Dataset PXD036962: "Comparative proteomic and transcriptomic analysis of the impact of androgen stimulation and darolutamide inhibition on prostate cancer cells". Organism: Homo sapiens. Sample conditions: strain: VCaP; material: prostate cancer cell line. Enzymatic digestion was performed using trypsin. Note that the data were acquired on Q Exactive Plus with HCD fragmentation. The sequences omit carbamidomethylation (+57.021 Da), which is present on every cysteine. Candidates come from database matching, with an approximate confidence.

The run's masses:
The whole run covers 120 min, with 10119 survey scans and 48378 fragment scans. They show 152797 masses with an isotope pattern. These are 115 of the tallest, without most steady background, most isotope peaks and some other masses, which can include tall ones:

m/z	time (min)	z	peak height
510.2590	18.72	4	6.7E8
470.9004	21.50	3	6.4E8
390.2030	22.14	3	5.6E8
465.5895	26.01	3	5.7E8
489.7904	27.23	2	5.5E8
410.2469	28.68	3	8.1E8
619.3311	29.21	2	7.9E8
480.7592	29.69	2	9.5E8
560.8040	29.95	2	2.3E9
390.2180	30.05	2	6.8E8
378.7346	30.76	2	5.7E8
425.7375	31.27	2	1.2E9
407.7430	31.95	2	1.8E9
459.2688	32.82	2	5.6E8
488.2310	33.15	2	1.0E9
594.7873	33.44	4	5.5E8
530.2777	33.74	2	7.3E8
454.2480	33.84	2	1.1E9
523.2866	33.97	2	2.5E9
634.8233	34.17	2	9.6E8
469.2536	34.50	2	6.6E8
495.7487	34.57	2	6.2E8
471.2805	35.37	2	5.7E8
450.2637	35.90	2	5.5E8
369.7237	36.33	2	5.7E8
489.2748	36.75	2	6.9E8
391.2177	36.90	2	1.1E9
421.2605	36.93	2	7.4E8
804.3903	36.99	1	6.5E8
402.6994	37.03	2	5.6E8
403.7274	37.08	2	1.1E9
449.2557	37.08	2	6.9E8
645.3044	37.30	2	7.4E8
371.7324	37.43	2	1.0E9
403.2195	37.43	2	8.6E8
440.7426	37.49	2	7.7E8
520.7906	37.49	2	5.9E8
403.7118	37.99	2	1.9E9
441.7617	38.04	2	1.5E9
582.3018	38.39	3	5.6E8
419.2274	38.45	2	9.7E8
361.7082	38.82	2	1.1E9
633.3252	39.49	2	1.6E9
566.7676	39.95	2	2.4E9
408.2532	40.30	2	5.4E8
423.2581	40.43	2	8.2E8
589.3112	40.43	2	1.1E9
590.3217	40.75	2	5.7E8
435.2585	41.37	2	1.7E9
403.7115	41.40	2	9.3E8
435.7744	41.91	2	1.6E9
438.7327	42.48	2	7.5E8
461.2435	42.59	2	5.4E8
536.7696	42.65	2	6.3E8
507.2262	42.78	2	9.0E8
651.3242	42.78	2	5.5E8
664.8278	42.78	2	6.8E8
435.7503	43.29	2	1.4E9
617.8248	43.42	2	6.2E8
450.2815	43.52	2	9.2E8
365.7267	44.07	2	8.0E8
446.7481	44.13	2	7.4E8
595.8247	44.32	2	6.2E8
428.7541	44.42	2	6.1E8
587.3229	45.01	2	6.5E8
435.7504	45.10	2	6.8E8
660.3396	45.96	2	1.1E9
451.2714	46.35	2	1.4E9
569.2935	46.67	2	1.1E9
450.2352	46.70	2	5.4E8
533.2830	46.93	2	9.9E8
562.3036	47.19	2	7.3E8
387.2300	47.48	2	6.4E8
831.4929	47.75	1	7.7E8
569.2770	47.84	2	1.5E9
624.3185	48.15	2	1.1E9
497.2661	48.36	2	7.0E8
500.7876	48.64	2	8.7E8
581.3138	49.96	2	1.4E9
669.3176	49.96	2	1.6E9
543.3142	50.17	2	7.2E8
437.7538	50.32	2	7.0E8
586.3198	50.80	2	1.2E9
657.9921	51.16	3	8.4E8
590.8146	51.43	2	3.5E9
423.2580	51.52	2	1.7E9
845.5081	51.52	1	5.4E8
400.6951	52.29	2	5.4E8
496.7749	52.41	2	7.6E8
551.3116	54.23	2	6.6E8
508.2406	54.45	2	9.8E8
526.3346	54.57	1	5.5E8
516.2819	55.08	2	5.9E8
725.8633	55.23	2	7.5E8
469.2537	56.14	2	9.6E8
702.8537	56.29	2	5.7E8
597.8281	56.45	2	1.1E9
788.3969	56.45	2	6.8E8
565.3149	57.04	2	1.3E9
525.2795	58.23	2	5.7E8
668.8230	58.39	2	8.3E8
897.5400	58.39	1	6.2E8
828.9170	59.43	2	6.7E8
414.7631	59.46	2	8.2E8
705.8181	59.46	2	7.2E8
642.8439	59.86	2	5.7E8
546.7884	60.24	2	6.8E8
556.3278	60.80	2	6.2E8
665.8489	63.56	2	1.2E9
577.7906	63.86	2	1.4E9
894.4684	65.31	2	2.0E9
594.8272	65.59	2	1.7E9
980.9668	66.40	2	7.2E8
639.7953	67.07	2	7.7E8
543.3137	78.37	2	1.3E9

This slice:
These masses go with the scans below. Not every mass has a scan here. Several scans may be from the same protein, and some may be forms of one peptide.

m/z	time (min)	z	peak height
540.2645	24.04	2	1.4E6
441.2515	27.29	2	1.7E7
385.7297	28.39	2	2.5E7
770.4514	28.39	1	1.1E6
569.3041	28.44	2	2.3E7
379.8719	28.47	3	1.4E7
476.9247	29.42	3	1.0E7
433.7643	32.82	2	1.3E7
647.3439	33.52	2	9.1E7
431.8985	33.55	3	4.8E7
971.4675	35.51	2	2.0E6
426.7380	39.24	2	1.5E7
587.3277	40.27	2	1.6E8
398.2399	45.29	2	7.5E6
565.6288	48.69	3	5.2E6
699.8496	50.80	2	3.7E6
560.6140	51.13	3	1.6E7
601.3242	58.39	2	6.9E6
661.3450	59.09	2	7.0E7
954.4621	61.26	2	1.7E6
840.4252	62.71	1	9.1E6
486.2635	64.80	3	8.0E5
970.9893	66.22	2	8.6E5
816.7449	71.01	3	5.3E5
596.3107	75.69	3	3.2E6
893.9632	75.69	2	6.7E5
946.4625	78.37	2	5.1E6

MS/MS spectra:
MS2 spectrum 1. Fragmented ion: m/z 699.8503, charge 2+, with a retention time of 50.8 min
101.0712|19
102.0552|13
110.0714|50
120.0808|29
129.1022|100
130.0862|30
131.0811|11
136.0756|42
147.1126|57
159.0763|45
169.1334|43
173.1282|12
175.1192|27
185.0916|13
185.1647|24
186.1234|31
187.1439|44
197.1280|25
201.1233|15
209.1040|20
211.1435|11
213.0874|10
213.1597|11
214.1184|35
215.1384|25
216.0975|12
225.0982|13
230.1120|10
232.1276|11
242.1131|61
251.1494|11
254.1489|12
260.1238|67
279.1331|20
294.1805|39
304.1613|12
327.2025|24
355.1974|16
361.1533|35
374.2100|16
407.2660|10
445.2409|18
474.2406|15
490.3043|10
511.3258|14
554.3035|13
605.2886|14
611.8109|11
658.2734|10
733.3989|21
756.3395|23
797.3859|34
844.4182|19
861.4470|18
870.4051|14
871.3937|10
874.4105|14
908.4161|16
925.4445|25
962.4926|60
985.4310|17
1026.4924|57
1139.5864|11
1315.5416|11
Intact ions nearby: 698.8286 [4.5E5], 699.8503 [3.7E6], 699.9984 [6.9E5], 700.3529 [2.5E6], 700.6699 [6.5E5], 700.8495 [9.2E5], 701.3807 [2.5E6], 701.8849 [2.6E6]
Interpretation: TGTLTQNEM(+15.99)IFK (prob. 0.99)
Annotation: 147.1126 [y1], 294.1805 [y2], 407.2660 [y3], 554.3035 [y4], 797.3859 [y6], 925.4445 [y7], 1026.4924 [y8], 1139.5864 [y9], 159.0763 [b2], 260.1238 [b3], 129.1022 [y1-H2O], 130.0862 [y1-NH3], 490.3043 [y4-CH4SO], 861.4470 [y7-CH4SO], 908.4161 [y7-NH3], 962.4926 [y8-CH4SO], 611.8109 [y10-H2O(2+)], 242.1131 [b3-H2O], 355.1974 [b4-H2O], 131.0811 [a2], 232.1276 [a3], 101.0712 [imm. Q], 102.0552 [imm. E], 120.0808 [imm. F]

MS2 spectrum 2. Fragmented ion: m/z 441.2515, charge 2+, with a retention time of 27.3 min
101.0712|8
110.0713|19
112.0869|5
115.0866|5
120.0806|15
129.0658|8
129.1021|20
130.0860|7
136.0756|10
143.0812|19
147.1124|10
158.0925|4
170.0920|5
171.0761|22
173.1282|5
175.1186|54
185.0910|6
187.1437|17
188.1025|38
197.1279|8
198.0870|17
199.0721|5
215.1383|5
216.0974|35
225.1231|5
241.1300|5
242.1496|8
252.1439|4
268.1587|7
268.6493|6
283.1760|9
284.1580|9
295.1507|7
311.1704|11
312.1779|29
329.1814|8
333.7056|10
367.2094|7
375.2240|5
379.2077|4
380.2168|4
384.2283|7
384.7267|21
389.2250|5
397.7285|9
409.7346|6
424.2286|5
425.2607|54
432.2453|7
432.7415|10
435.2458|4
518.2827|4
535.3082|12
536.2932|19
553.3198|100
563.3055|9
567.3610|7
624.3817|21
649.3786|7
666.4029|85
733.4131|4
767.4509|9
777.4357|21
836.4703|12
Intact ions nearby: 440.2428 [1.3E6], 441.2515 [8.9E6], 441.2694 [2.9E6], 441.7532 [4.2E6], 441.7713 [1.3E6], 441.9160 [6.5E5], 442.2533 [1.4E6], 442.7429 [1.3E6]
Interpretation: NTLQLHR (prob. 0.99)
Annotation: 175.1186 [y1], 312.1779 [y2], 425.2607 [y3], 553.3198 [y4], 666.4029 [y5], 333.7056 [y5(2+)], 767.4509 [y6], 384.2283 [y6(2+)], 216.0974 [b2], 329.1814 [b3], 158.0925 [y1-NH3], 295.1507 [y2-NH3], 535.3082 [y4-H2O], 536.2932 [y4-NH3], 268.6493 [y4-NH3(2+)], 649.3786 [y5-NH3], 375.2240 [y6-H2O(2+)], 198.0870 [b2-H2O], 199.0721 [b2-NH3], 311.1704 [b3-H2O], 188.1025 [a2], 432.2453 [precursor-H2O(2+)], 432.7415 [precursor-NH3(2+)], 187.1437 [int TL-CO], 197.1279 [int TL-H2O], 215.1383 [int TL], 242.1496 [int LQ], 379.2077 [int QLH], 101.0712 [imm. Q], 110.0713 [imm. H], 112.0869 [imm. R-NH3]

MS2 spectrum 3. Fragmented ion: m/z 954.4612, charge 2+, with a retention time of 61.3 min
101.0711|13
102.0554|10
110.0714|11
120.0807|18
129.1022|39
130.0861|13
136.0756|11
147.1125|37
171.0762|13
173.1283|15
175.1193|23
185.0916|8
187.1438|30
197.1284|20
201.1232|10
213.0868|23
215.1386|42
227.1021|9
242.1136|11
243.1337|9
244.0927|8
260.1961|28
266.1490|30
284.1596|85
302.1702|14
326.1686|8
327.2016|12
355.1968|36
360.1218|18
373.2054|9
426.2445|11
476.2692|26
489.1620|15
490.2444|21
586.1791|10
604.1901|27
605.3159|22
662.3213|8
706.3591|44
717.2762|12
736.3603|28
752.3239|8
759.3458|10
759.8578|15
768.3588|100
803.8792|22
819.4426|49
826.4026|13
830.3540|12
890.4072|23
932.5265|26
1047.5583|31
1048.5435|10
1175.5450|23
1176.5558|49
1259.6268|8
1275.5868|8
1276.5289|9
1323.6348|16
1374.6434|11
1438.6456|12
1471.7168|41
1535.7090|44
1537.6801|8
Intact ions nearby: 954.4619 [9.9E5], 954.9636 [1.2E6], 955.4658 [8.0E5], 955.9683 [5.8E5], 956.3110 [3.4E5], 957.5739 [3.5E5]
Interpretation: ITSAPDM(+15.99)EDILTESEIK (prob. 0.99)
Annotation: 147.1125 [y1], 260.1961 [y2], 476.2692 [y4], 605.3159 [y5], 706.3591 [y6], 819.4426 [y7], 932.5265 [y8], 1047.5583 [y9], 1323.6348 [y11], 662.3213 [y11(2+)], 1438.6456 [y12], 1535.7090 [y13], 768.3588 [y13(2+)], 803.8792 [y14(2+)], 215.1386 [b2], 302.1702 [b3], 373.2054 [b4], 129.1022 [y1-H2O], 130.0861 [y1-NH3], 1259.6268 [y11-CH4SO], 1471.7168 [y13-CH4SO], 736.3603 [y13-CH4SO(2+)], 197.1284 [b2-H2O], 284.1596 [b3-H2O], 355.1968 [b4-H2O], 187.1438 [a2], 185.0916 [int PD-CO], 213.0868 [int PD], 243.1337 [int EI], 360.1218 [int PDM(+15.99)], 489.1620 [int PDM(+15.99)E], 604.1901 [int PDM(+15.99)ED], 717.2762 [int PDM(+15.99)EDI], 102.0554 [imm. E]

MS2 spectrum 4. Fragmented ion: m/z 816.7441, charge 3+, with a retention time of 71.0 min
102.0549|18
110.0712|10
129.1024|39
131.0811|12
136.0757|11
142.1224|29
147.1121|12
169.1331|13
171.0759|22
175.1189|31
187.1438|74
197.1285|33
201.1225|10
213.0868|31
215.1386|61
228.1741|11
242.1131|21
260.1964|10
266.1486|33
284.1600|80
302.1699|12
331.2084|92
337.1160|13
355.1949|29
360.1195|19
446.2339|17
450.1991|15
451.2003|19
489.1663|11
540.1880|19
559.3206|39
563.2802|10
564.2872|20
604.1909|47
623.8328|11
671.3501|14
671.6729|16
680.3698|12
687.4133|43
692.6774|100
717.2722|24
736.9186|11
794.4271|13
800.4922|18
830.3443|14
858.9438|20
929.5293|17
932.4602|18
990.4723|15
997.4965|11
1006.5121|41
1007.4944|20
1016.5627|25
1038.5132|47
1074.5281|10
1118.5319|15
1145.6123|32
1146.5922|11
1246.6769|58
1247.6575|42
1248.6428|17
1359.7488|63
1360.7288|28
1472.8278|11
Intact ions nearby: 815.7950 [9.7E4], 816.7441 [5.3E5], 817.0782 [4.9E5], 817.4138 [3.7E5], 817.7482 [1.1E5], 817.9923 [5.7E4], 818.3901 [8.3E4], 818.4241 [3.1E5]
Relative to scan 3, the neutral mass is about 540.30 Da heavier. Shared peaks include scan 3's b2 and b3. Shifted by that mass: scan 3's y1 to 687.4133 (y6 here), y2 to 800.4922 (y7 here), y4 to 1016.5627 (y9 here), y5 to 1145.6123 (y10 here), y6 to 1246.6769 (y11 here).
Interpretation: ITSAPDM(+15.99)EDILTESEIKLDGVR (prob. 0.99)
Annotation: 175.1189 [y1], 331.2084 [y3], 446.2339 [y4], 559.3206 [y5], 687.4133 [y6], 800.4922 [y7], 929.5293 [y8], 1016.5627 [y9], 1145.6123 [y10], 1246.6769 [y11], 623.8328 [y11(2+)], 1359.7488 [y12], 680.3698 [y12(2+)], 1472.8278 [y13], 736.9186 [y13(2+)], 794.4271 [y14(2+)], 858.9438 [y15(2+)], 932.4602 [y16(2+)], 1038.5132 [y18(2+)], 215.1386 [b2], 302.1699 [b3], 1006.5121 [y18-CH4SO(2+)], 197.1285 [b2-H2O], 284.1600 [b3-H2O], 355.1949 [b4-H2O], 187.1438 [a2], 213.0868 [int PD], 360.1195 [int PDM(+15.99)], 489.1663 [int PDM(+15.99)E], 604.1909 [int PDM(+15.99)ED], 717.2722 [int PDM(+15.99)EDI], 102.0549 [imm. E]

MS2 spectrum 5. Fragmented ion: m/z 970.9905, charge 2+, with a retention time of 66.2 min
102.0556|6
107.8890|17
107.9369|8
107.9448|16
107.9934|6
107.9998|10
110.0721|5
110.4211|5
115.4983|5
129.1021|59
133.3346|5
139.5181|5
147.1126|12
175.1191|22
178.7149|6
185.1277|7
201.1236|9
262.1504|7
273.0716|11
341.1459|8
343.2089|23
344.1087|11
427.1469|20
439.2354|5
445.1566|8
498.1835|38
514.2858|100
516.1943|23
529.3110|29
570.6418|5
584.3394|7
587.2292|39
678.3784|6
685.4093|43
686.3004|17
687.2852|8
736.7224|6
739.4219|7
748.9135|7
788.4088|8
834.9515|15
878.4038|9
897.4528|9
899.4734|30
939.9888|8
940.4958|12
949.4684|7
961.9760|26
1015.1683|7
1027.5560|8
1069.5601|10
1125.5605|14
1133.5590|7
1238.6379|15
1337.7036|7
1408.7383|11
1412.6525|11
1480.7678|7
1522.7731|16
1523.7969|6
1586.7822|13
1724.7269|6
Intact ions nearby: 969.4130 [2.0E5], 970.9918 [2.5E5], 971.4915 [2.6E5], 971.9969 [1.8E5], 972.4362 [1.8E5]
Interpretation: (+27.99)-DEATAAVIDLNDRPIGSR (prob. 0.90)
Annotation: 175.1191 [y1], 262.1504 [y2], 529.3110 [y5], 685.4093 [y6], 1027.5560 [y9], 514.2858 [y9(2+)], 748.9135 [y14(2+)], 834.9515 [y16(2+)], 899.4734 [y17(2+)], 273.0716 [b2], 344.1087 [b3], 445.1566 [b4], 516.1943 [b5], 587.2292 [b6], 686.3004 [b7], 1412.6525 [b13], 897.4528 [y8-NH3], 1125.5605 [y10-NH3], 1238.6379 [y11-NH3], 1337.7036 [y12-NH3], 1408.7383 [y13-NH3], 427.1469 [b4-H2O], 498.1835 [b5-H2O], 961.9760 [precursor-H2O(2+)], 102.0556 [imm. E]

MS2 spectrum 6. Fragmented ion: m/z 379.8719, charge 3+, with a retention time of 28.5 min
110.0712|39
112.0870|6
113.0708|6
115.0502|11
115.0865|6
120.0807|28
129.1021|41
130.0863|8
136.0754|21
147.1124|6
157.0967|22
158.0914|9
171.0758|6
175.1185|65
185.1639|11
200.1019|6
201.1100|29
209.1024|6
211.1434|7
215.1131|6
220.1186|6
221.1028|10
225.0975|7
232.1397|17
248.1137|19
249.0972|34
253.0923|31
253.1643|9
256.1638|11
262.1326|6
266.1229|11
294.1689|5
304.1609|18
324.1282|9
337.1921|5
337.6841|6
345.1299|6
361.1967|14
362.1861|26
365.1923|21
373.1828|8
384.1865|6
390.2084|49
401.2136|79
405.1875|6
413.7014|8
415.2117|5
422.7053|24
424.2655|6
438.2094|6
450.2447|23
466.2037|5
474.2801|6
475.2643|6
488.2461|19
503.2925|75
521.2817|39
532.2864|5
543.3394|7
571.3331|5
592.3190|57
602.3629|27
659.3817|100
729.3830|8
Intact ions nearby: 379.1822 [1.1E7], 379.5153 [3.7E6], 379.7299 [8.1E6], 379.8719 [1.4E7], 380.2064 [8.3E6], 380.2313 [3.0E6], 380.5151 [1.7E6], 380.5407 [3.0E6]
Interpretation: QHLLGTSPER (prob. 0.99)
Annotation: 175.1185 [y1], 304.1609 [y2], 401.2136 [y3], 201.1100 [y3(2+)], 488.2461 [y4], 266.1229 [b2], 158.0914 [y1-NH3], 384.1865 [y3-NH3], 248.1137 [b2-H2O], 249.0972 [b2-NH3], 361.1967 [b3-H2O], 474.2801 [b4-H2O], 475.2643 [b4-NH3], 532.2864 [b5-NH3], 110.0712 [imm. H], 112.0870 [imm. R-NH3]
Likely also present: VGVITNR (2+), giving 157.0967 [b2], 256.1638 [b3], 390.2084 [y3], 503.2925 [y4], 602.3629 [y5], 659.3817 [y6]

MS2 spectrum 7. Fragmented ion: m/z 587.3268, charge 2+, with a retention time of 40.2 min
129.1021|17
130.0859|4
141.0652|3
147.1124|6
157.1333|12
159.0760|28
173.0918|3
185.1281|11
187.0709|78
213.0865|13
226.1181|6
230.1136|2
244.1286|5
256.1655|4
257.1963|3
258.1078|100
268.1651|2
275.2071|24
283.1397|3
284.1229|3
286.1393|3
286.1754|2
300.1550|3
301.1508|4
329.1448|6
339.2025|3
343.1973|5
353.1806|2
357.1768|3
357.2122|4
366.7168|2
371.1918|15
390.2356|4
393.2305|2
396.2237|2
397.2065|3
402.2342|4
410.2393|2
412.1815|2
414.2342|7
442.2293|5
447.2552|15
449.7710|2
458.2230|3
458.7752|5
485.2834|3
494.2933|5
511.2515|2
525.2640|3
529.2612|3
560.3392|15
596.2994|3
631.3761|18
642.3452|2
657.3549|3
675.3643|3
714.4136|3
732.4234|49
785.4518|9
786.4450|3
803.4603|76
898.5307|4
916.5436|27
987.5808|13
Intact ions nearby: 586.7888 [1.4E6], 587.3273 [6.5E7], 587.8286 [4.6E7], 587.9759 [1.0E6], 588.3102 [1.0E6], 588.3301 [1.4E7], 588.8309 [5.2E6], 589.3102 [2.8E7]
Interpretation: DAALATALGDKK (prob. 0.99)
Annotation: 147.1124 [y1], 275.2071 [y2], 390.2356 [y3], 447.2552 [y4], 560.3392 [y5], 631.3761 [y6], 732.4234 [y7], 366.7168 [y7(2+)], 803.4603 [y8], 402.2342 [y8(2+)], 916.5436 [y9], 458.7752 [y9(2+)], 987.5808 [y10], 494.2933 [y10(2+)], 187.0709 [b2], 258.1078 [b3], 371.1918 [b4], 442.2293 [b5], 129.1021 [y1-H2O], 130.0859 [y1-NH3], 257.1963 [y2-H2O], 714.4136 [y7-H2O], 785.4518 [y8-H2O], 393.2305 [y8-H2O(2+)], 898.5307 [y9-H2O], 449.7710 [y9-H2O(2+)], 353.1806 [b4-H2O], 525.2640 [b6-H2O], 596.2994 [b7-H2O], 159.0760 [a2], 230.1136 [a3], 343.1973 [a4], 414.2342 [a5], 157.1333 [int AL-CO], 173.0918 [int AT], 185.1281 [int AL], 244.1286 [int DK], 256.1655 [int AAL], 268.1651 [int LAT-H2O], 286.1393 [int LGD], 286.1754 [int LAT], 301.1508 [int GDK], 357.1768 [int ALGD], 357.2122 [int ALAT]

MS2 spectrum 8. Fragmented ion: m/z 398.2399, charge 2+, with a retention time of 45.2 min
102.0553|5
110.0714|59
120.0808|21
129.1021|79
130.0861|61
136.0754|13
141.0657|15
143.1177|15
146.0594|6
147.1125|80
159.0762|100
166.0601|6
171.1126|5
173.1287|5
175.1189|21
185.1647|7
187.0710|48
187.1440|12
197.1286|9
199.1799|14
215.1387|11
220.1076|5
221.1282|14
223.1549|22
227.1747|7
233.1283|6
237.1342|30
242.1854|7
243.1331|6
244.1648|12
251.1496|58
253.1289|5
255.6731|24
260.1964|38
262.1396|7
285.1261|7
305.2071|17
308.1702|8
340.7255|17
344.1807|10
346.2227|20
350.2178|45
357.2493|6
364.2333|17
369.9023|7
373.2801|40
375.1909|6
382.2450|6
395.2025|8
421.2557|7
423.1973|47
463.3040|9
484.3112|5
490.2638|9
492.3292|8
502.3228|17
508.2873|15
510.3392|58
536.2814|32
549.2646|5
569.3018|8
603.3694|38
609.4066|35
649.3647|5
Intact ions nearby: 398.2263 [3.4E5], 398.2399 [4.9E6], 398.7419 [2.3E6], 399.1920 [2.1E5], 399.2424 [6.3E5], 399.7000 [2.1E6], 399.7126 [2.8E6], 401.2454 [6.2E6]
Interpretation: DAVHLLK (prob. 0.99)
Annotation: 147.1125 [y1], 260.1964 [y2], 373.2801 [y3], 510.3392 [y4], 255.6731 [y4(2+)], 609.4066 [y5], 305.2071 [y5(2+)], 340.7255 [y6(2+)], 187.0710 [b2], 423.1973 [b4], 536.2814 [b5], 649.3647 [b6], 129.1021 [y1-H2O], 130.0861 [y1-NH3], 242.1854 [y2-H2O], 492.3292 [y4-H2O], 159.0762 [a2], 395.2025 [a4], 508.2873 [a5], 143.1177 [int AV-CO], 171.1126 [int AV], 199.1799 [int LL-CO], 223.1549 [int HL-CO], 227.1747 [int LL], 237.1342 [int VH], 251.1496 [int HL], 308.1702 [int AVH], 350.2178 [int VHL], 364.2333 [int HLL], 421.2557 [int AVHL], 463.3040 [int VHLL], 110.0714 [imm. H]

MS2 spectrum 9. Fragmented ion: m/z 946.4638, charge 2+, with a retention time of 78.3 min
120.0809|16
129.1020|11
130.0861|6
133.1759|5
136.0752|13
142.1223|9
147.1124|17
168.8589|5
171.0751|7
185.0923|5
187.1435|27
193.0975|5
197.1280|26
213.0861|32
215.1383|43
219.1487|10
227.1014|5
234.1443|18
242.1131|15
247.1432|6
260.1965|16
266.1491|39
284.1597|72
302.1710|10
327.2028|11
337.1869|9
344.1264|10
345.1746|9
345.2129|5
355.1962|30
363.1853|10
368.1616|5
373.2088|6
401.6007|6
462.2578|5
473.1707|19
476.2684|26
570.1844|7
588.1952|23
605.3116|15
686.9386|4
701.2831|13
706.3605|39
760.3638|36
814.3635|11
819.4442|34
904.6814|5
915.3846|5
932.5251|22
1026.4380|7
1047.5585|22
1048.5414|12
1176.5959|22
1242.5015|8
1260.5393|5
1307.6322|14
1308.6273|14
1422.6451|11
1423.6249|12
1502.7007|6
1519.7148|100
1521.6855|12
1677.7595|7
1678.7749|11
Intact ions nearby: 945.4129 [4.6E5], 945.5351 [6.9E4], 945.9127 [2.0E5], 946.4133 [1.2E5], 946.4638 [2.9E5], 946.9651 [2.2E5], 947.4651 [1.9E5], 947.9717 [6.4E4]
Compared with scan 3, this peptide measures about 15.99 Da lighter. Shared peaks include that scan's y1, y2, y4, y5, y6, y7, y8 and y9. Shifted by that mass, divided by the ion's charge: that scan's y11 to 1307.6322, y12 to 1422.6451, y13 to 1519.7148, y13(2+) to 760.3638.
Interpretation: ITSAPDMEDILTESEIK (prob. 0.99)
Annotation: 147.1124 [y1], 260.1965 [y2], 476.2684 [y4], 605.3116 [y5], 706.3605 [y6], 819.4442 [y7], 932.5251 [y8], 1047.5585 [y9], 1176.5959 [y10], 1307.6322 [y11], 1422.6451 [y12], 1519.7148 [y13], 760.3638 [y13(2+)], 215.1383 [b2], 302.1710 [b3], 373.2088 [b4], 129.1020 [y1-H2O], 130.0861 [y1-NH3], 1502.7007 [y13-NH3], 197.1280 [b2-H2O], 284.1597 [b3-H2O], 355.1962 [b4-H2O], 187.1435 [a2], 345.2129 [a4], 185.0923 [int PD-CO], 213.0861 [int PD], 344.1264 [int PDM], 473.1707 [int PDME], 588.1952 [int PDMED], 701.2831 [int PDMEDI], 1308.6273 [y11 isotope]

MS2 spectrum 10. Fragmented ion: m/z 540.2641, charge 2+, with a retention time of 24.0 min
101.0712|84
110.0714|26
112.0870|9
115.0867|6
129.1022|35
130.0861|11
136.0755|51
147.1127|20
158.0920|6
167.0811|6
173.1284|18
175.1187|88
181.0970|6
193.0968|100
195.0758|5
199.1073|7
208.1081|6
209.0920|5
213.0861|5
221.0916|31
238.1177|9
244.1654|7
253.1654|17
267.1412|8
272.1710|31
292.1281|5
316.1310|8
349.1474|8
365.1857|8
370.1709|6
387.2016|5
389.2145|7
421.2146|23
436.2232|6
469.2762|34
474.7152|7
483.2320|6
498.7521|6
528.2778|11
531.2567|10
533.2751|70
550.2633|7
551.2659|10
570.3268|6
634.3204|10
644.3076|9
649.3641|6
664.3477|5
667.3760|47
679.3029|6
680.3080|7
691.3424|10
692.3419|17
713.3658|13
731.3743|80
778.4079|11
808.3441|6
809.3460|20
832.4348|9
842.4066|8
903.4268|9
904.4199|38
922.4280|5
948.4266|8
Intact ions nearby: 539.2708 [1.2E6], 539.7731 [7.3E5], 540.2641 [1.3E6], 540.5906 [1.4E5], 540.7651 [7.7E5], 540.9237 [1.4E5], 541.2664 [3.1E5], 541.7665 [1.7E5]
Interpretation: GYQPTPAM(+15.99)AK (prob. 0.99)
Annotation: 147.1127 [y1], 365.1857 [y3], 436.2232 [y4], 533.2751 [y5], 267.1412 [y5(2+)], 634.3204 [y6], 731.3743 [y7], 221.0916 [b2], 349.1474 [b3], 644.3076 [b6], 129.1022 [y1-H2O], 130.0861 [y1-NH3], 469.2762 [y5-CH4SO], 570.3268 [y6-CH4SO], 667.3760 [y7-CH4SO], 713.3658 [y7-H2O], 842.4066 [y8-NH3], 421.2146 [y8-H2O(2+)], 193.0968 [a2], 531.2567 [precursor-H2O(2+)], 316.1310 [int PAM(+15.99)], 101.0712 [imm. Q], 136.0755 [imm. Y]

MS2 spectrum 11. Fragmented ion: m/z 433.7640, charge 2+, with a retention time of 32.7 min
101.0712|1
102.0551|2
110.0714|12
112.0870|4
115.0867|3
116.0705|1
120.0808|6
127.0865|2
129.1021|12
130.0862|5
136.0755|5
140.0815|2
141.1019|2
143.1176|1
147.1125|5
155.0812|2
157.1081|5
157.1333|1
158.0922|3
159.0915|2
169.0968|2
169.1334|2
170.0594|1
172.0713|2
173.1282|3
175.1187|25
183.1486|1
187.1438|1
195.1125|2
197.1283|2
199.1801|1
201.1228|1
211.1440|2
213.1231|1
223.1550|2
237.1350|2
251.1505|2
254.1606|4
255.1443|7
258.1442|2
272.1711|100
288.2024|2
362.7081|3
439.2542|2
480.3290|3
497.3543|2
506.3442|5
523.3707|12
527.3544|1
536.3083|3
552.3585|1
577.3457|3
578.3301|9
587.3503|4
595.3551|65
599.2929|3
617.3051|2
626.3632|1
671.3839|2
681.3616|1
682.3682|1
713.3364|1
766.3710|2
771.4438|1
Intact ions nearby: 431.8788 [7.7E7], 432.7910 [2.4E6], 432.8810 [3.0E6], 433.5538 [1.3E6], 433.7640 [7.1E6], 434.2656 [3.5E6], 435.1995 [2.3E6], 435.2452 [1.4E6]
Interpretation: RPLLDPR (prob. 0.95)
Annotation: 175.1187 [y1], 272.1711 [y2], 254.1606 [b2], 480.3290 [b4], 595.3551 [b5], 157.1081 [y1-H2O], 158.0922 [y1-NH3], 255.1443 [y2-NH3], 237.1350 [b2-NH3], 577.3457 [b5-H2O], 578.3301 [b5-NH3], 183.1486 [int PL-CO], 211.1440 [int PL], 439.2542 [int PLLD], 536.3083 [int PLLDP], 112.0870 [imm. R-NH3]

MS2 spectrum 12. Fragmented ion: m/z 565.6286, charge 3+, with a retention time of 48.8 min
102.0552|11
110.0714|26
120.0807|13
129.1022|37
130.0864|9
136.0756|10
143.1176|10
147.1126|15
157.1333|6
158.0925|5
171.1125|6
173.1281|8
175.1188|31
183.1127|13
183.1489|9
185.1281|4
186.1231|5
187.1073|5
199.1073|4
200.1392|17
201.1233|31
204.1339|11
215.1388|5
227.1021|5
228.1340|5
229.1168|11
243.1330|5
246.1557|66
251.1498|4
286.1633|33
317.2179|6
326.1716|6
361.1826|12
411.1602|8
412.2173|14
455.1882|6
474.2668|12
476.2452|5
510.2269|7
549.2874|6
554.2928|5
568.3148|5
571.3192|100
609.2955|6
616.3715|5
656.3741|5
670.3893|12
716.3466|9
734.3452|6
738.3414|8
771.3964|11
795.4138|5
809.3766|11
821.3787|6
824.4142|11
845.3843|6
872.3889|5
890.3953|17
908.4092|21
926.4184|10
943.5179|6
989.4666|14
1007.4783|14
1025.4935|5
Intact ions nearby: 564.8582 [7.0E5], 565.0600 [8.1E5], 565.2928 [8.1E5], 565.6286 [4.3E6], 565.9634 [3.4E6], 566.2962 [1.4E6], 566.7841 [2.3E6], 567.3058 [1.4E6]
Interpretation: EVLASHDSSVVPLDAR (prob. 0.99)
Annotation: 175.1188 [y1], 246.1557 [y2], 361.1826 [y3], 474.2668 [y4], 571.3192 [y5], 286.1633 [y5(2+)], 670.3893 [y6], 943.5179 [y9], 229.1168 [b2], 926.4184 [b9], 1025.4935 [b10], 158.0925 [y1-NH3], 554.2928 [y5-NH3], 734.3452 [b7-H2O], 821.3787 [b8-H2O], 908.4092 [b9-H2O], 1007.4783 [b10-H2O], 102.0552 [a1], 201.1233 [a2], 157.1333 [int LA-CO], 185.1281 [int LA], 187.1073 [int SV], 326.1716 [int PLD], 411.1602 [int ASHD], 110.0714 [imm. H]

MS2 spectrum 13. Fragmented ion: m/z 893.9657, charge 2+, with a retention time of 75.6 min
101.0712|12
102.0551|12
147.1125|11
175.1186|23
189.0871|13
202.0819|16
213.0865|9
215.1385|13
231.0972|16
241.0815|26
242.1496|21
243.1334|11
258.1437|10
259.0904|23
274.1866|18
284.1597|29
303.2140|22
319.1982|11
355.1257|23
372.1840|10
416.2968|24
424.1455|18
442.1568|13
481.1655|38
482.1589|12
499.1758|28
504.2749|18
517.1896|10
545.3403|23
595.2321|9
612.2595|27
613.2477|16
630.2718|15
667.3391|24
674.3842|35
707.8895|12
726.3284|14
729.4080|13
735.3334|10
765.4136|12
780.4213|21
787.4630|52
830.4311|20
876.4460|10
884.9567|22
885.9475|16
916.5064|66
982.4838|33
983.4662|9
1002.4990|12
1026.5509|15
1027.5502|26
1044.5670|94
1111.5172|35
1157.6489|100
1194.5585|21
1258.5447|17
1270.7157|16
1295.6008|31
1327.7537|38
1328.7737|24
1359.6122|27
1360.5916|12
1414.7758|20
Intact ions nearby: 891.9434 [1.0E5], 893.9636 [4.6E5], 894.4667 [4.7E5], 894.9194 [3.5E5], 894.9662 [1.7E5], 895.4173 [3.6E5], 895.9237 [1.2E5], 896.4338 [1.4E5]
Interpretation: EENSGLLQELEELRK (prob. 0.99)
Annotation: 147.1125 [y1], 303.2140 [y2], 416.2968 [y3], 545.3403 [y4], 674.3842 [y5], 787.4630 [y6], 916.5064 [y7], 1044.5670 [y8], 1157.6489 [y9], 1270.7157 [y10], 1327.7537 [y11], 1414.7758 [y12], 707.8895 [y12(2+)], 259.0904 [b2], 517.1896 [b5], 630.2718 [b6], 1026.5509 [y8-H2O], 1027.5502 [y8-NH3], 241.0815 [b2-H2O], 355.1257 [b3-H2O], 442.1568 [b4-H2O], 499.1758 [b5-H2O], 612.2595 [b6-H2O], 613.2477 [b6-NH3], 726.3284 [b7-NH3], 102.0551 [a1], 231.0972 [a2], 884.9567 [precursor-H2O(2+)], 202.0819 [int NS], 215.1385 [int EL-CO], 242.1496 [int LQ], 243.1334 [int EL], 258.1437 [int SGL], 372.1840 [int NSGL], 101.0712 [imm. Q]
Likely also present: STLQTM(+15.99)ESDIYTEVR (2+), giving 175.1186 [y1], 189.0871 [b2], 274.1866 [y2], 504.2749 [y4], 667.3391 [y5], 780.4213 [y6], 982.4838 [y8], 1111.5172 [y9], 1359.6122 [y11]

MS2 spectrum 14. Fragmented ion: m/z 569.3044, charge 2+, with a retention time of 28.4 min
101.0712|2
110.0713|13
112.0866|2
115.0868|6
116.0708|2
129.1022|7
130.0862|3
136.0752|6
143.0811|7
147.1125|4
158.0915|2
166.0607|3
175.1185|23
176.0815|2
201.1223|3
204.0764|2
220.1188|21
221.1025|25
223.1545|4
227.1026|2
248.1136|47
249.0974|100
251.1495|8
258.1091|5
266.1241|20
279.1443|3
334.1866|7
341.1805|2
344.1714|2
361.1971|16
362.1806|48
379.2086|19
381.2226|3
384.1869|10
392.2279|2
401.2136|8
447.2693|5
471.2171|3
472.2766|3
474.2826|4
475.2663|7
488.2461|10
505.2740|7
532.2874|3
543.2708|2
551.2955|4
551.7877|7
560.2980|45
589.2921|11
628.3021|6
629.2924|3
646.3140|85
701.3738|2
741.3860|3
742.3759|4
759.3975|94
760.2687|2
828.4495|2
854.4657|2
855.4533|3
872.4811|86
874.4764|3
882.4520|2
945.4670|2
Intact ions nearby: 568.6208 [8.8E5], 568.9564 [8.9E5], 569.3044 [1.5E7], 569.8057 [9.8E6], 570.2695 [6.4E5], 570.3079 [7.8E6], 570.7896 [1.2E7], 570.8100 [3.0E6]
Same neutral mass as scan 6, at another charge and at about the same time. The peaks in common include that scan's b2, y1, y3 and y4.
Interpretation: QHLLGTSPER (prob. 0.99)
Annotation: 175.1185 [y1], 401.2136 [y3], 488.2461 [y4], 589.2921 [y5], 646.3140 [y6], 759.3975 [y7], 872.4811 [y8], 505.2740 [y9(2+)], 266.1241 [b2], 379.2086 [b3], 158.0915 [y1-NH3], 384.1869 [y3-NH3], 471.2171 [y4-NH3], 628.3021 [y6-H2O], 629.2924 [y6-NH3], 741.3860 [y7-H2O], 742.3759 [y7-NH3], 854.4657 [y8-H2O], 855.4533 [y8-NH3], 248.1136 [b2-H2O], 249.0974 [b2-NH3], 361.1971 [b3-H2O], 362.1806 [b3-NH3], 474.2826 [b4-H2O], 475.2663 [b4-NH3], 532.2874 [b5-NH3], 101.0712 [a1], 560.2980 [precursor-H2O(2+)], 223.1545 [int HL-CO], 227.1026 [int PE], 251.1495 [int HL], 110.0713 [imm. H], 112.0866 [imm. R-NH3]

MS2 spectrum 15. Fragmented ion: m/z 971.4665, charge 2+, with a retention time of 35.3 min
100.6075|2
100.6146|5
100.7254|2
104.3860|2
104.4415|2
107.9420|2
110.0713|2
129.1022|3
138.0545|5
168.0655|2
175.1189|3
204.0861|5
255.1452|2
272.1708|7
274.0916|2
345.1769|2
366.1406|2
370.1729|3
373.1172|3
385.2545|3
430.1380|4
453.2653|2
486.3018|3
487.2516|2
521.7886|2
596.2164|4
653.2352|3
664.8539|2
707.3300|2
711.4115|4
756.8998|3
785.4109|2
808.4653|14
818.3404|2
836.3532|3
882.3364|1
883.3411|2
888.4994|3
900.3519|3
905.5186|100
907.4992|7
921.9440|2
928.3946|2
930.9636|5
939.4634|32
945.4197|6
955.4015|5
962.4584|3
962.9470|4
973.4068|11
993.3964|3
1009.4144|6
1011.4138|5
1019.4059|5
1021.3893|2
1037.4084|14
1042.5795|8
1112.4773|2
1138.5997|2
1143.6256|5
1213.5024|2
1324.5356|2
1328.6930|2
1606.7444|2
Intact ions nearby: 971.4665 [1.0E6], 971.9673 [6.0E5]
Interpretation: (-17.03)-QNM(+15.99)GPSGQTHPPPQTLPR (prob. 0.99)
Annotation: 175.1189 [y1], 272.1708 [y2], 385.2545 [y3], 486.3018 [y4], 711.4115 [y6], 808.4653 [y7], 905.5186 [y8], 1042.5795 [y9], 521.7886 [y9(2+)], 1143.6256 [y10], 1328.6930 [y12], 664.8539 [y12(2+)], 756.8998 [y14(2+)], 785.4109 [y15(2+)], 373.1172 [b3], 430.1380 [b4], 900.3519 [b9], 1037.4084 [b10], 255.1452 [y2-NH3], 888.4994 [y8-NH3], 366.1406 [b4-CH4SO], 596.2164 [b6-H2O], 653.2352 [b7-H2O], 836.3532 [b9-CH4SO], 882.3364 [b9-H2O], 973.4068 [b10-CH4SO], 1019.4059 [b10-H2O], 1213.5024 [b12-H2O], 1009.4144 [a10], 939.4634 [precursor-CH4SO(2+)], 962.4584 [precursor-H2O(2+)], 962.9470 [precursor-NH3(2+)], 370.1729 [int PSGQ], 110.0713 [imm. H], 883.3411 [b9-H2O isotope]

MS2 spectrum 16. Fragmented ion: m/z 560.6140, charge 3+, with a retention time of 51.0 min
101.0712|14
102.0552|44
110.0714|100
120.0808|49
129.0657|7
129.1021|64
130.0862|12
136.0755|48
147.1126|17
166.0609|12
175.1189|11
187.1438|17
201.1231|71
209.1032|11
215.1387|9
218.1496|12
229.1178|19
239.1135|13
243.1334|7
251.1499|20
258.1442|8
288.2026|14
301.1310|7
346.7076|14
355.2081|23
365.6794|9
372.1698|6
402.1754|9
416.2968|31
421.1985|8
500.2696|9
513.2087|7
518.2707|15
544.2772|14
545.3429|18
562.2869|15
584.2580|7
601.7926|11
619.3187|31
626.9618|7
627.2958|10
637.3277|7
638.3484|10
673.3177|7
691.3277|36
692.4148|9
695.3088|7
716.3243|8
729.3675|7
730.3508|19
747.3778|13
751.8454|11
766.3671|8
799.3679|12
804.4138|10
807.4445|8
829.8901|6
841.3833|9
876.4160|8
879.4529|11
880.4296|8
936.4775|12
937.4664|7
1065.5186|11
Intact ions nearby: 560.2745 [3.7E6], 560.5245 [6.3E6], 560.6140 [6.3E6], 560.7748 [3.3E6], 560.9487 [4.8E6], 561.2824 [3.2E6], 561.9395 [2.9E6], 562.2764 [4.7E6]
Interpretation: (+27.99)-LYKEELEQTYHAK (prob. 0.85); or other (prob. 0.15)
Annotation: 147.1126 [y1], 218.1496 [y2], 355.2081 [y3], 518.2707 [y4], 619.3187 [y5], 747.3778 [y6], 876.4160 [y7], 562.2869 [b4], 691.3277 [b5], 804.4138 [b6], 129.1021 [y1-H2O], 130.0862 [y1-NH3], 201.1231 [y2-NH3], 729.3675 [y6-H2O], 730.3508 [y6-NH3], 365.6794 [y6-NH3(2+)], 544.2772 [b4-H2O], 673.3177 [b5-H2O], 209.1032 [int HA], 215.1387 [int EL-CO], 243.1334 [int EL], 258.1442 [int KE], 301.1310 [int YH], 402.1754 [int TYH], 500.2696 [int KEEL], 101.0712 [imm. Q], 102.0552 [imm. E], 110.0714 [imm. H], 136.0755 [imm. Y]

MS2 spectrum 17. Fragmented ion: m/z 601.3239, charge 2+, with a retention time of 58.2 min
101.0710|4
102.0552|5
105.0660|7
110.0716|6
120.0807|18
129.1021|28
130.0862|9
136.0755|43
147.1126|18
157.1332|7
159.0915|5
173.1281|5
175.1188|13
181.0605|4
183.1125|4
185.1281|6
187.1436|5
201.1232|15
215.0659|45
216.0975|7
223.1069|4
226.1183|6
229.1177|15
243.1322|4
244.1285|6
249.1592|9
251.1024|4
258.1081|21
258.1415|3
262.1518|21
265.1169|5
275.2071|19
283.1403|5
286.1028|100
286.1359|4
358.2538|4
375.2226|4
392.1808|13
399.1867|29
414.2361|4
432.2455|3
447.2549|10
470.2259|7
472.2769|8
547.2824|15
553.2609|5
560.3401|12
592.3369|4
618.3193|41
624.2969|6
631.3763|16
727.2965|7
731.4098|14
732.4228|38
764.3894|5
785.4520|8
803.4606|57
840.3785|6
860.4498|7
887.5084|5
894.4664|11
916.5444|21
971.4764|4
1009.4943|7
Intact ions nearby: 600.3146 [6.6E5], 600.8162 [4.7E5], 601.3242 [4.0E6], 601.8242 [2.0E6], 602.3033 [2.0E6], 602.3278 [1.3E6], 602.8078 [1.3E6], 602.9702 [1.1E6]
Against scan 7, this peptide measures about 27.99 Da heavier. Shared peaks include that scan's y1, y2, y4, y5, y6, y7, y8 and y9. Shifted by that mass: that scan's b2 to 215.0659, b3 to 286.1028, b4 to 399.1867, b5 to 470.2259.
Interpretation: (+27.99)-DAALATALGDKK (prob. 0.85); or other (prob. 0.15)
Annotation: 147.1126 [y1], 275.2071 [y2], 447.2549 [y4], 560.3401 [y5], 631.3763 [y6], 732.4228 [y7], 803.4606 [y8], 916.5444 [y9], 215.0659 [b2], 286.1028 [b3], 399.1867 [b4], 470.2259 [b5], 129.1021 [y1-H2O], 130.0862 [y1-NH3], 785.4520 [y8-H2O], 553.2609 [b6-H2O], 624.2969 [b7-H2O], 258.1081 [a3], 157.1332 [int AL-CO], 185.1281 [int AL], 244.1285 [int DK], 414.2361 [int LGDK]

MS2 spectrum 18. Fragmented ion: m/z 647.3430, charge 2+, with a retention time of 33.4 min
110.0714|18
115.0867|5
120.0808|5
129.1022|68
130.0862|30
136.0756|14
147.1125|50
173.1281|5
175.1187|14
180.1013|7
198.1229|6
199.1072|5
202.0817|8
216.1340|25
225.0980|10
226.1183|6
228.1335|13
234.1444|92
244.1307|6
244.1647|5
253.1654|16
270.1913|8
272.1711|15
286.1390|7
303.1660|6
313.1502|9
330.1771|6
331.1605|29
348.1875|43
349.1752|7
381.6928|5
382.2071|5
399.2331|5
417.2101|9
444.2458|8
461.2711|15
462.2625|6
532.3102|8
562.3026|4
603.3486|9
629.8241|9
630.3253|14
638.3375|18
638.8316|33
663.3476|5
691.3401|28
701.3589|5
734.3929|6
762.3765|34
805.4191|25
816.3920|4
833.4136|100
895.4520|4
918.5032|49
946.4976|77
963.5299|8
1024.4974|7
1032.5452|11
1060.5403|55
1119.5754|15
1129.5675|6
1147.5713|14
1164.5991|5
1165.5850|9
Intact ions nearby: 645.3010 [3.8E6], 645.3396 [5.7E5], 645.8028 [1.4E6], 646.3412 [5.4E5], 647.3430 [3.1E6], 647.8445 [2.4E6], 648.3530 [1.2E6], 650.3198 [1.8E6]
Interpretation: LREYEAALNSK (prob. 0.99)
Annotation: 147.1125 [y1], 234.1444 [y2], 348.1875 [y3], 461.2711 [y4], 532.3102 [y5], 603.3486 [y6], 895.4520 [y8], 1024.4974 [y9], 270.1913 [b2], 399.2331 [b3], 562.3026 [b4], 691.3401 [b5], 762.3765 [b6], 381.6928 [b6(2+)], 833.4136 [b7], 417.2101 [b7(2+)], 946.4976 [b8], 1060.5403 [b9], 1147.5713 [b10], 129.1022 [y1-H2O], 130.0862 [y1-NH3], 216.1340 [y2-H2O], 330.1771 [y3-H2O], 331.1605 [y3-NH3], 444.2458 [y4-NH3], 253.1654 [b2-NH3], 382.2071 [b3-NH3], 816.3920 [b7-NH3], 1129.5675 [b10-H2O], 663.3476 [a5], 805.4191 [a7], 918.5032 [a8], 1032.5452 [a9], 1119.5754 [a10], 638.3375 [precursor-H2O(2+)], 638.8316 [precursor-NH3(2+)], 202.0817 [int NS], 228.1335 [int LN], 136.0756 [imm. Y]

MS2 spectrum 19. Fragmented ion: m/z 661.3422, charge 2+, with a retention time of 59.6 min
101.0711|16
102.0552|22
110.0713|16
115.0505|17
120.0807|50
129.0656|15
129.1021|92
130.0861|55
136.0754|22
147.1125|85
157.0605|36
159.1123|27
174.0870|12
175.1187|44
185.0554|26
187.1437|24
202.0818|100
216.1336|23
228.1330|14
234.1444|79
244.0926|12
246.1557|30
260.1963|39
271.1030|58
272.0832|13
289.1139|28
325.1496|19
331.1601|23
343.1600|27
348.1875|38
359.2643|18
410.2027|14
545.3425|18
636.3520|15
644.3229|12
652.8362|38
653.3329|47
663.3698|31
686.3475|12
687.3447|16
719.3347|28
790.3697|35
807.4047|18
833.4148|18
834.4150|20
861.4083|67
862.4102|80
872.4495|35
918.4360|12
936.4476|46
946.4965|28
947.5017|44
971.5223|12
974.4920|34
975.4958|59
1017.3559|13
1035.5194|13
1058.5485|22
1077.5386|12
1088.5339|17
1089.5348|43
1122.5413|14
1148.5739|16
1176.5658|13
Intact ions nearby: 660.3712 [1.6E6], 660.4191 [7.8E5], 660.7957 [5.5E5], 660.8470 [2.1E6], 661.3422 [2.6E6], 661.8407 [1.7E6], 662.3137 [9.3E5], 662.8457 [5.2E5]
Compared with scan 18, this peptide measures about 28.00 Da heavier. The peaks in common include that scan's y1, y2 and y3. Moved by the same mass: scan 18's b5 to 719.3347, b6 to 790.3697, b7 to 861.4083, b8 to 974.4920, b9 to 1088.5339.
Interpretation: (+27.99)-LREYEAALNSK (prob. 0.50); or other (prob. 0.50)
Annotation: 147.1125 [y1], 234.1444 [y2], 348.1875 [y3], 719.3347 [b5], 790.3697 [b6], 861.4083 [b7], 974.4920 [b8], 1088.5339 [b9], 129.1021 [y1-H2O], 130.0861 [y1-NH3], 216.1336 [y2-H2O], 331.1601 [y3-NH3], 410.2027 [b3-NH3], 833.4148 [a7], 946.4965 [a8], 102.0552 [imm. E], 136.0754 [imm. Y]

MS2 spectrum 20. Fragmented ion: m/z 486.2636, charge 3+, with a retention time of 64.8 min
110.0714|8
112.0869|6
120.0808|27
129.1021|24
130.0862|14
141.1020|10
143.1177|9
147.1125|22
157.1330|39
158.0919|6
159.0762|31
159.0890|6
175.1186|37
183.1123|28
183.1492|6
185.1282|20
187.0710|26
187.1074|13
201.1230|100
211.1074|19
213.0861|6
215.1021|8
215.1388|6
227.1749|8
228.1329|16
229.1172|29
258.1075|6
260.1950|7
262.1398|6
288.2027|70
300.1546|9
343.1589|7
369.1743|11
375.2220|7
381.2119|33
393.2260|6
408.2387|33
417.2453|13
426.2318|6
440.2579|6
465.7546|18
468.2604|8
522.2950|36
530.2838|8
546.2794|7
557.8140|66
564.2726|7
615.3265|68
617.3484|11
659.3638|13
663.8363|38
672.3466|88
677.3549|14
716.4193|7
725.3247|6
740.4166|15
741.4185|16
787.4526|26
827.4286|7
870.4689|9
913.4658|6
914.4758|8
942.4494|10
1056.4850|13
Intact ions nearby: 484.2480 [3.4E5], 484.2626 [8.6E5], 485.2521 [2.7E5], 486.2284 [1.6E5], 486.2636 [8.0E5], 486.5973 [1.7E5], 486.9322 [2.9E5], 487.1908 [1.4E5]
Interpretation: LNDALDRLEELR (prob. 0.99)
Annotation: 175.1186 [y1], 288.2027 [y2], 417.2453 [y3], 659.3638 [y5], 408.2387 [y6(2+)], 465.7546 [y7(2+)], 522.2950 [y8(2+)], 557.8140 [y9(2+)], 615.3265 [y10(2+)], 672.3466 [y11(2+)], 228.1329 [b2], 343.1589 [b3], 158.0919 [y1-NH3], 913.4658 [y7-NH3], 663.8363 [y11-NH3(2+)], 211.1074 [b2-NH3], 159.0762 [int DA-CO], 187.0710 [int DA], 201.1230 [int LD-CO], 229.1172 [int LD], 300.1546 [int DAL], 112.0869 [imm. R-NH3]
Likely also present: ALAVELLDK (2+), giving 147.1125 [y1], 185.1282 [b2], 262.1398 [y2], 375.2220 [y3], 617.3484 [y5], 716.4193 [y6], 787.4526 [y7]

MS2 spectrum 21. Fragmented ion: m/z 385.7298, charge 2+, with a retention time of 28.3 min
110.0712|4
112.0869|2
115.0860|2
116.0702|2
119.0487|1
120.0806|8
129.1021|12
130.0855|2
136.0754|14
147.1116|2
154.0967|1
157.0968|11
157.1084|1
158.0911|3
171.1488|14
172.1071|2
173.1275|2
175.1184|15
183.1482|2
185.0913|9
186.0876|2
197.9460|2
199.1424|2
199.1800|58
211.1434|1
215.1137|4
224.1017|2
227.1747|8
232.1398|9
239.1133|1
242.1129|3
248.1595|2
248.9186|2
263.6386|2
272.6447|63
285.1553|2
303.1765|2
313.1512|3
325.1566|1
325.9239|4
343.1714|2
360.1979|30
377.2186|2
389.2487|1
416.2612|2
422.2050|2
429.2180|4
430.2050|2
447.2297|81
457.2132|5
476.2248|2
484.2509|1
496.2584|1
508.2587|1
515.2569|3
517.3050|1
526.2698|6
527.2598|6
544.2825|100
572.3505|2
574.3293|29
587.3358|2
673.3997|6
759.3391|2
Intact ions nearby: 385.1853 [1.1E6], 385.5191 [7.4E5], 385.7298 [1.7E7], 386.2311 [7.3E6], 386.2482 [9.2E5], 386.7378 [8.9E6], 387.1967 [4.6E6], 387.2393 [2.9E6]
Interpretation: LIPSGAGR (prob. 0.85); or LLPSGQR (prob. 0.10)
Different peptides fit this precursor.
Annotation (top candidate): 175.1184 [y1], 232.1398 [y2], 303.1765 [y3], 360.1979 [y4], 447.2297 [y5], 544.2825 [y6], 272.6447 [y6(2+)], 227.1747 [b2], 157.1084 [y1-H2O], 158.0911 [y1-NH3], 215.1137 [y2-NH3], 343.1714 [y4-NH3], 429.2180 [y5-H2O], 430.2050 [y5-NH3], 526.2698 [y6-H2O], 527.2598 [y6-NH3], 263.6386 [y6-H2O(2+)], 199.1800 [a2], 377.2186 [precursor-NH3(2+)], 157.0968 [int PS-CO], 183.1482 [int IP-CO], 185.0913 [int PS], 186.0876 [int GAG], 211.1434 [int IP], 224.1017 [int PSG-H2O], 242.1129 [int PSG], 313.1512 [int PSGA], 112.0869 [imm. R-NH3]

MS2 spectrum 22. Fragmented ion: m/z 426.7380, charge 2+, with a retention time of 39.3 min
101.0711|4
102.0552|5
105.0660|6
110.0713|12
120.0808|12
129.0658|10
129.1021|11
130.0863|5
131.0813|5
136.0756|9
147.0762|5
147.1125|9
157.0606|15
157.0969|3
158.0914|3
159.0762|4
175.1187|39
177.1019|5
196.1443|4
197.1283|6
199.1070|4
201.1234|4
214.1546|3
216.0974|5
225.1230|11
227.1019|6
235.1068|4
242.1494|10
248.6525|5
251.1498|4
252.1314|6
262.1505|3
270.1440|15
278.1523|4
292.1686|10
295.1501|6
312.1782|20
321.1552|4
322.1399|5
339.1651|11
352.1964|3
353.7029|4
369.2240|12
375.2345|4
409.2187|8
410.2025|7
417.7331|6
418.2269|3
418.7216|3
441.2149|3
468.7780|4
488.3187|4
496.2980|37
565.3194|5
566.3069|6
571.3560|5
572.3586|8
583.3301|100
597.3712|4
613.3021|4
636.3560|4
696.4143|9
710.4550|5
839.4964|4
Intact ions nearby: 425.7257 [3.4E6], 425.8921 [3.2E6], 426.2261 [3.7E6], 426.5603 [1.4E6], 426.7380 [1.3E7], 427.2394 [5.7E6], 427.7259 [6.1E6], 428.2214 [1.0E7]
Interpretation: (+27.99)-QLSALHR (prob. 0.90)
Annotation: 175.1187 [y1], 312.1782 [y2], 496.2980 [y4], 248.6525 [y4(2+)], 583.3301 [y5], 292.1686 [y5(2+)], 696.4143 [y6], 157.0606 [b1], 270.1440 [b2], 158.0914 [y1-NH3], 295.1501 [y2-NH3], 565.3194 [y5-H2O], 566.3069 [y5-NH3], 252.1314 [b2-H2O], 339.1651 [b3-H2O], 410.2025 [b4-H2O], 129.0658 [a1], 242.1494 [a2], 417.7331 [precursor-H2O(2+)], 418.2269 [precursor-NH3(2+)], 131.0813 [int SA-CO], 159.0762 [int SA], 201.1234 [int LS], 251.1498 [int LH], 409.2187 [int SALH], 101.0711 [imm. Q], 110.0713 [imm. H]

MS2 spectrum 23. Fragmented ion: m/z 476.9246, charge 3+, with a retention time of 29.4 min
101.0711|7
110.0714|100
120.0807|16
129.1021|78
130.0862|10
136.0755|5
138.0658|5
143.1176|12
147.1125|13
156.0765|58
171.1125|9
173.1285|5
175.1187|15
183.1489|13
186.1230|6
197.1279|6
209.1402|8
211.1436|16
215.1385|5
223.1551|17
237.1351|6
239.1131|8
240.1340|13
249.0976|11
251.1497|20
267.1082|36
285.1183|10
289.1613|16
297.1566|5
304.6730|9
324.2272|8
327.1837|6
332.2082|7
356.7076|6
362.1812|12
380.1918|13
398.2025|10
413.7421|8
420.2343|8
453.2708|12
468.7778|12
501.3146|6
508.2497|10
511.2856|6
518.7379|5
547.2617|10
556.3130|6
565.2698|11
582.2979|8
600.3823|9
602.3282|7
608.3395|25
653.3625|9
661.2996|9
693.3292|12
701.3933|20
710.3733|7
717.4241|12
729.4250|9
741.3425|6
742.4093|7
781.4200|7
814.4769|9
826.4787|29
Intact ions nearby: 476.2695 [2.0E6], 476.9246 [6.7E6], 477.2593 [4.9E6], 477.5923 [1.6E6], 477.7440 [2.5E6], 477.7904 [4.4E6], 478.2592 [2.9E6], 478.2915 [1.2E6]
Interpretation: HELQGQKPLLEH (prob. 0.99)
Annotation: 156.0765 [y1], 285.1183 [y2], 398.2025 [y3], 511.2856 [y4], 608.3395 [y5], 304.6730 [y5(2+)], 267.1082 [b2], 380.1918 [b3], 508.2497 [b4], 565.2698 [b5], 693.3292 [b6], 138.0658 [y1-H2O], 249.0976 [b2-H2O], 362.1812 [b3-H2O], 547.2617 [b5-H2O], 239.1131 [a2], 324.2272 [int PLL], 453.2708 [int PLLE], 101.0711 [imm. Q], 110.0714 [imm. H]
Likely also present: KPEVGGVIR (2+), giving 175.1187 [y1], 501.3146 [y5], 600.3823 [y6], 729.4250 [y7], 826.4787 [y8]

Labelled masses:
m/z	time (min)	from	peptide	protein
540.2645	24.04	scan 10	GYQPTPAM(+15.99)AK	EPS8L2
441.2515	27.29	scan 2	NTLQLHR	RPL15
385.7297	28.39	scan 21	LIPSGAGR	RABAC1
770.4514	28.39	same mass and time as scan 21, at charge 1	LIPSGAGR	RABAC1
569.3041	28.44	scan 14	QHLLGTSPER	THEM6
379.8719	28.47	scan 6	QHLLGTSPER	THEM6
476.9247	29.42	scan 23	HELQGQKPLLEH	FAM114A2
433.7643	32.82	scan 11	RPLLDPR	NUDCD1
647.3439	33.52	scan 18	LREYEAALNSK	LMNB1
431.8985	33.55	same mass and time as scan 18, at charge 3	LREYEAALNSK	LMNB1
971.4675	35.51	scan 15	(-17.03)-QNM(+15.99)GPSGQTHPPPQTLPR	RBM12
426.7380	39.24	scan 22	(+27.99)-QLSALHR	RPL15
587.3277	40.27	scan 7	DAALATALGDKK	LMNB1
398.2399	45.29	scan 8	DAVHLLK	RBM12
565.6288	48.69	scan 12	EVLASHDSSVVPLDAR	COG6
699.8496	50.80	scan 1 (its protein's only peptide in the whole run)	TGTLTQNEM(+15.99)IFK	ATP9A (or a close relative) (rests on one peptide)
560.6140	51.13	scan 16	(+27.99)-LYKEELEQTYHAK	LMNB1
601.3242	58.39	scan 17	(+27.99)-DAALATALGDKK	LMNB1
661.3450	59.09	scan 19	(+27.99)-LREYEAALNSK (uncertain)	LMNB1, if the peptide is right
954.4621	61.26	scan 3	ITSAPDM(+15.99)EDILTESEIK	TSNAX
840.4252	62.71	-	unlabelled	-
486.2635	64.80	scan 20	LNDALDRLEELR	DST
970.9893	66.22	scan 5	(+27.99)-DEATAAVIDLNDRPIGSR	RBM12
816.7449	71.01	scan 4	ITSAPDM(+15.99)EDILTESEIKLDGVR	TSNAX
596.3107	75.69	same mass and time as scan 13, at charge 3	EENSGLLQELEELRK	CLIP1
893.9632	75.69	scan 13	EENSGLLQELEELRK	CLIP1
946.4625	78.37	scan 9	ITSAPDMEDILTESEIK	TSNAX

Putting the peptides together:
- Scans 2 and 22: 2 peptides of Large ribosomal subunit protein eL15 (RPL15, P61313). These scans cover residues 32-38 and 196-202 of its 204 residues.
- Scans 3, 4 and 9: 2 peptides of Translin-associated protein X (TSNAX, Q99598). These scans cover residues 77-98 of its 290 residues.
- Scans 5, 8 and 15: 3 peptides of RNA-binding protein 12 (RBM12, Q9NTZ6). These scans cover residues 330-336, 393-410 and 908-925 of its 932 residues.
- Scans 7, 16, 17 and 18: 3 peptides of Lamin-B1 (LMNB1, P20700). These scans cover residues 135-157 and 259-271 of its 586 residues. Scan 19 may belong here too.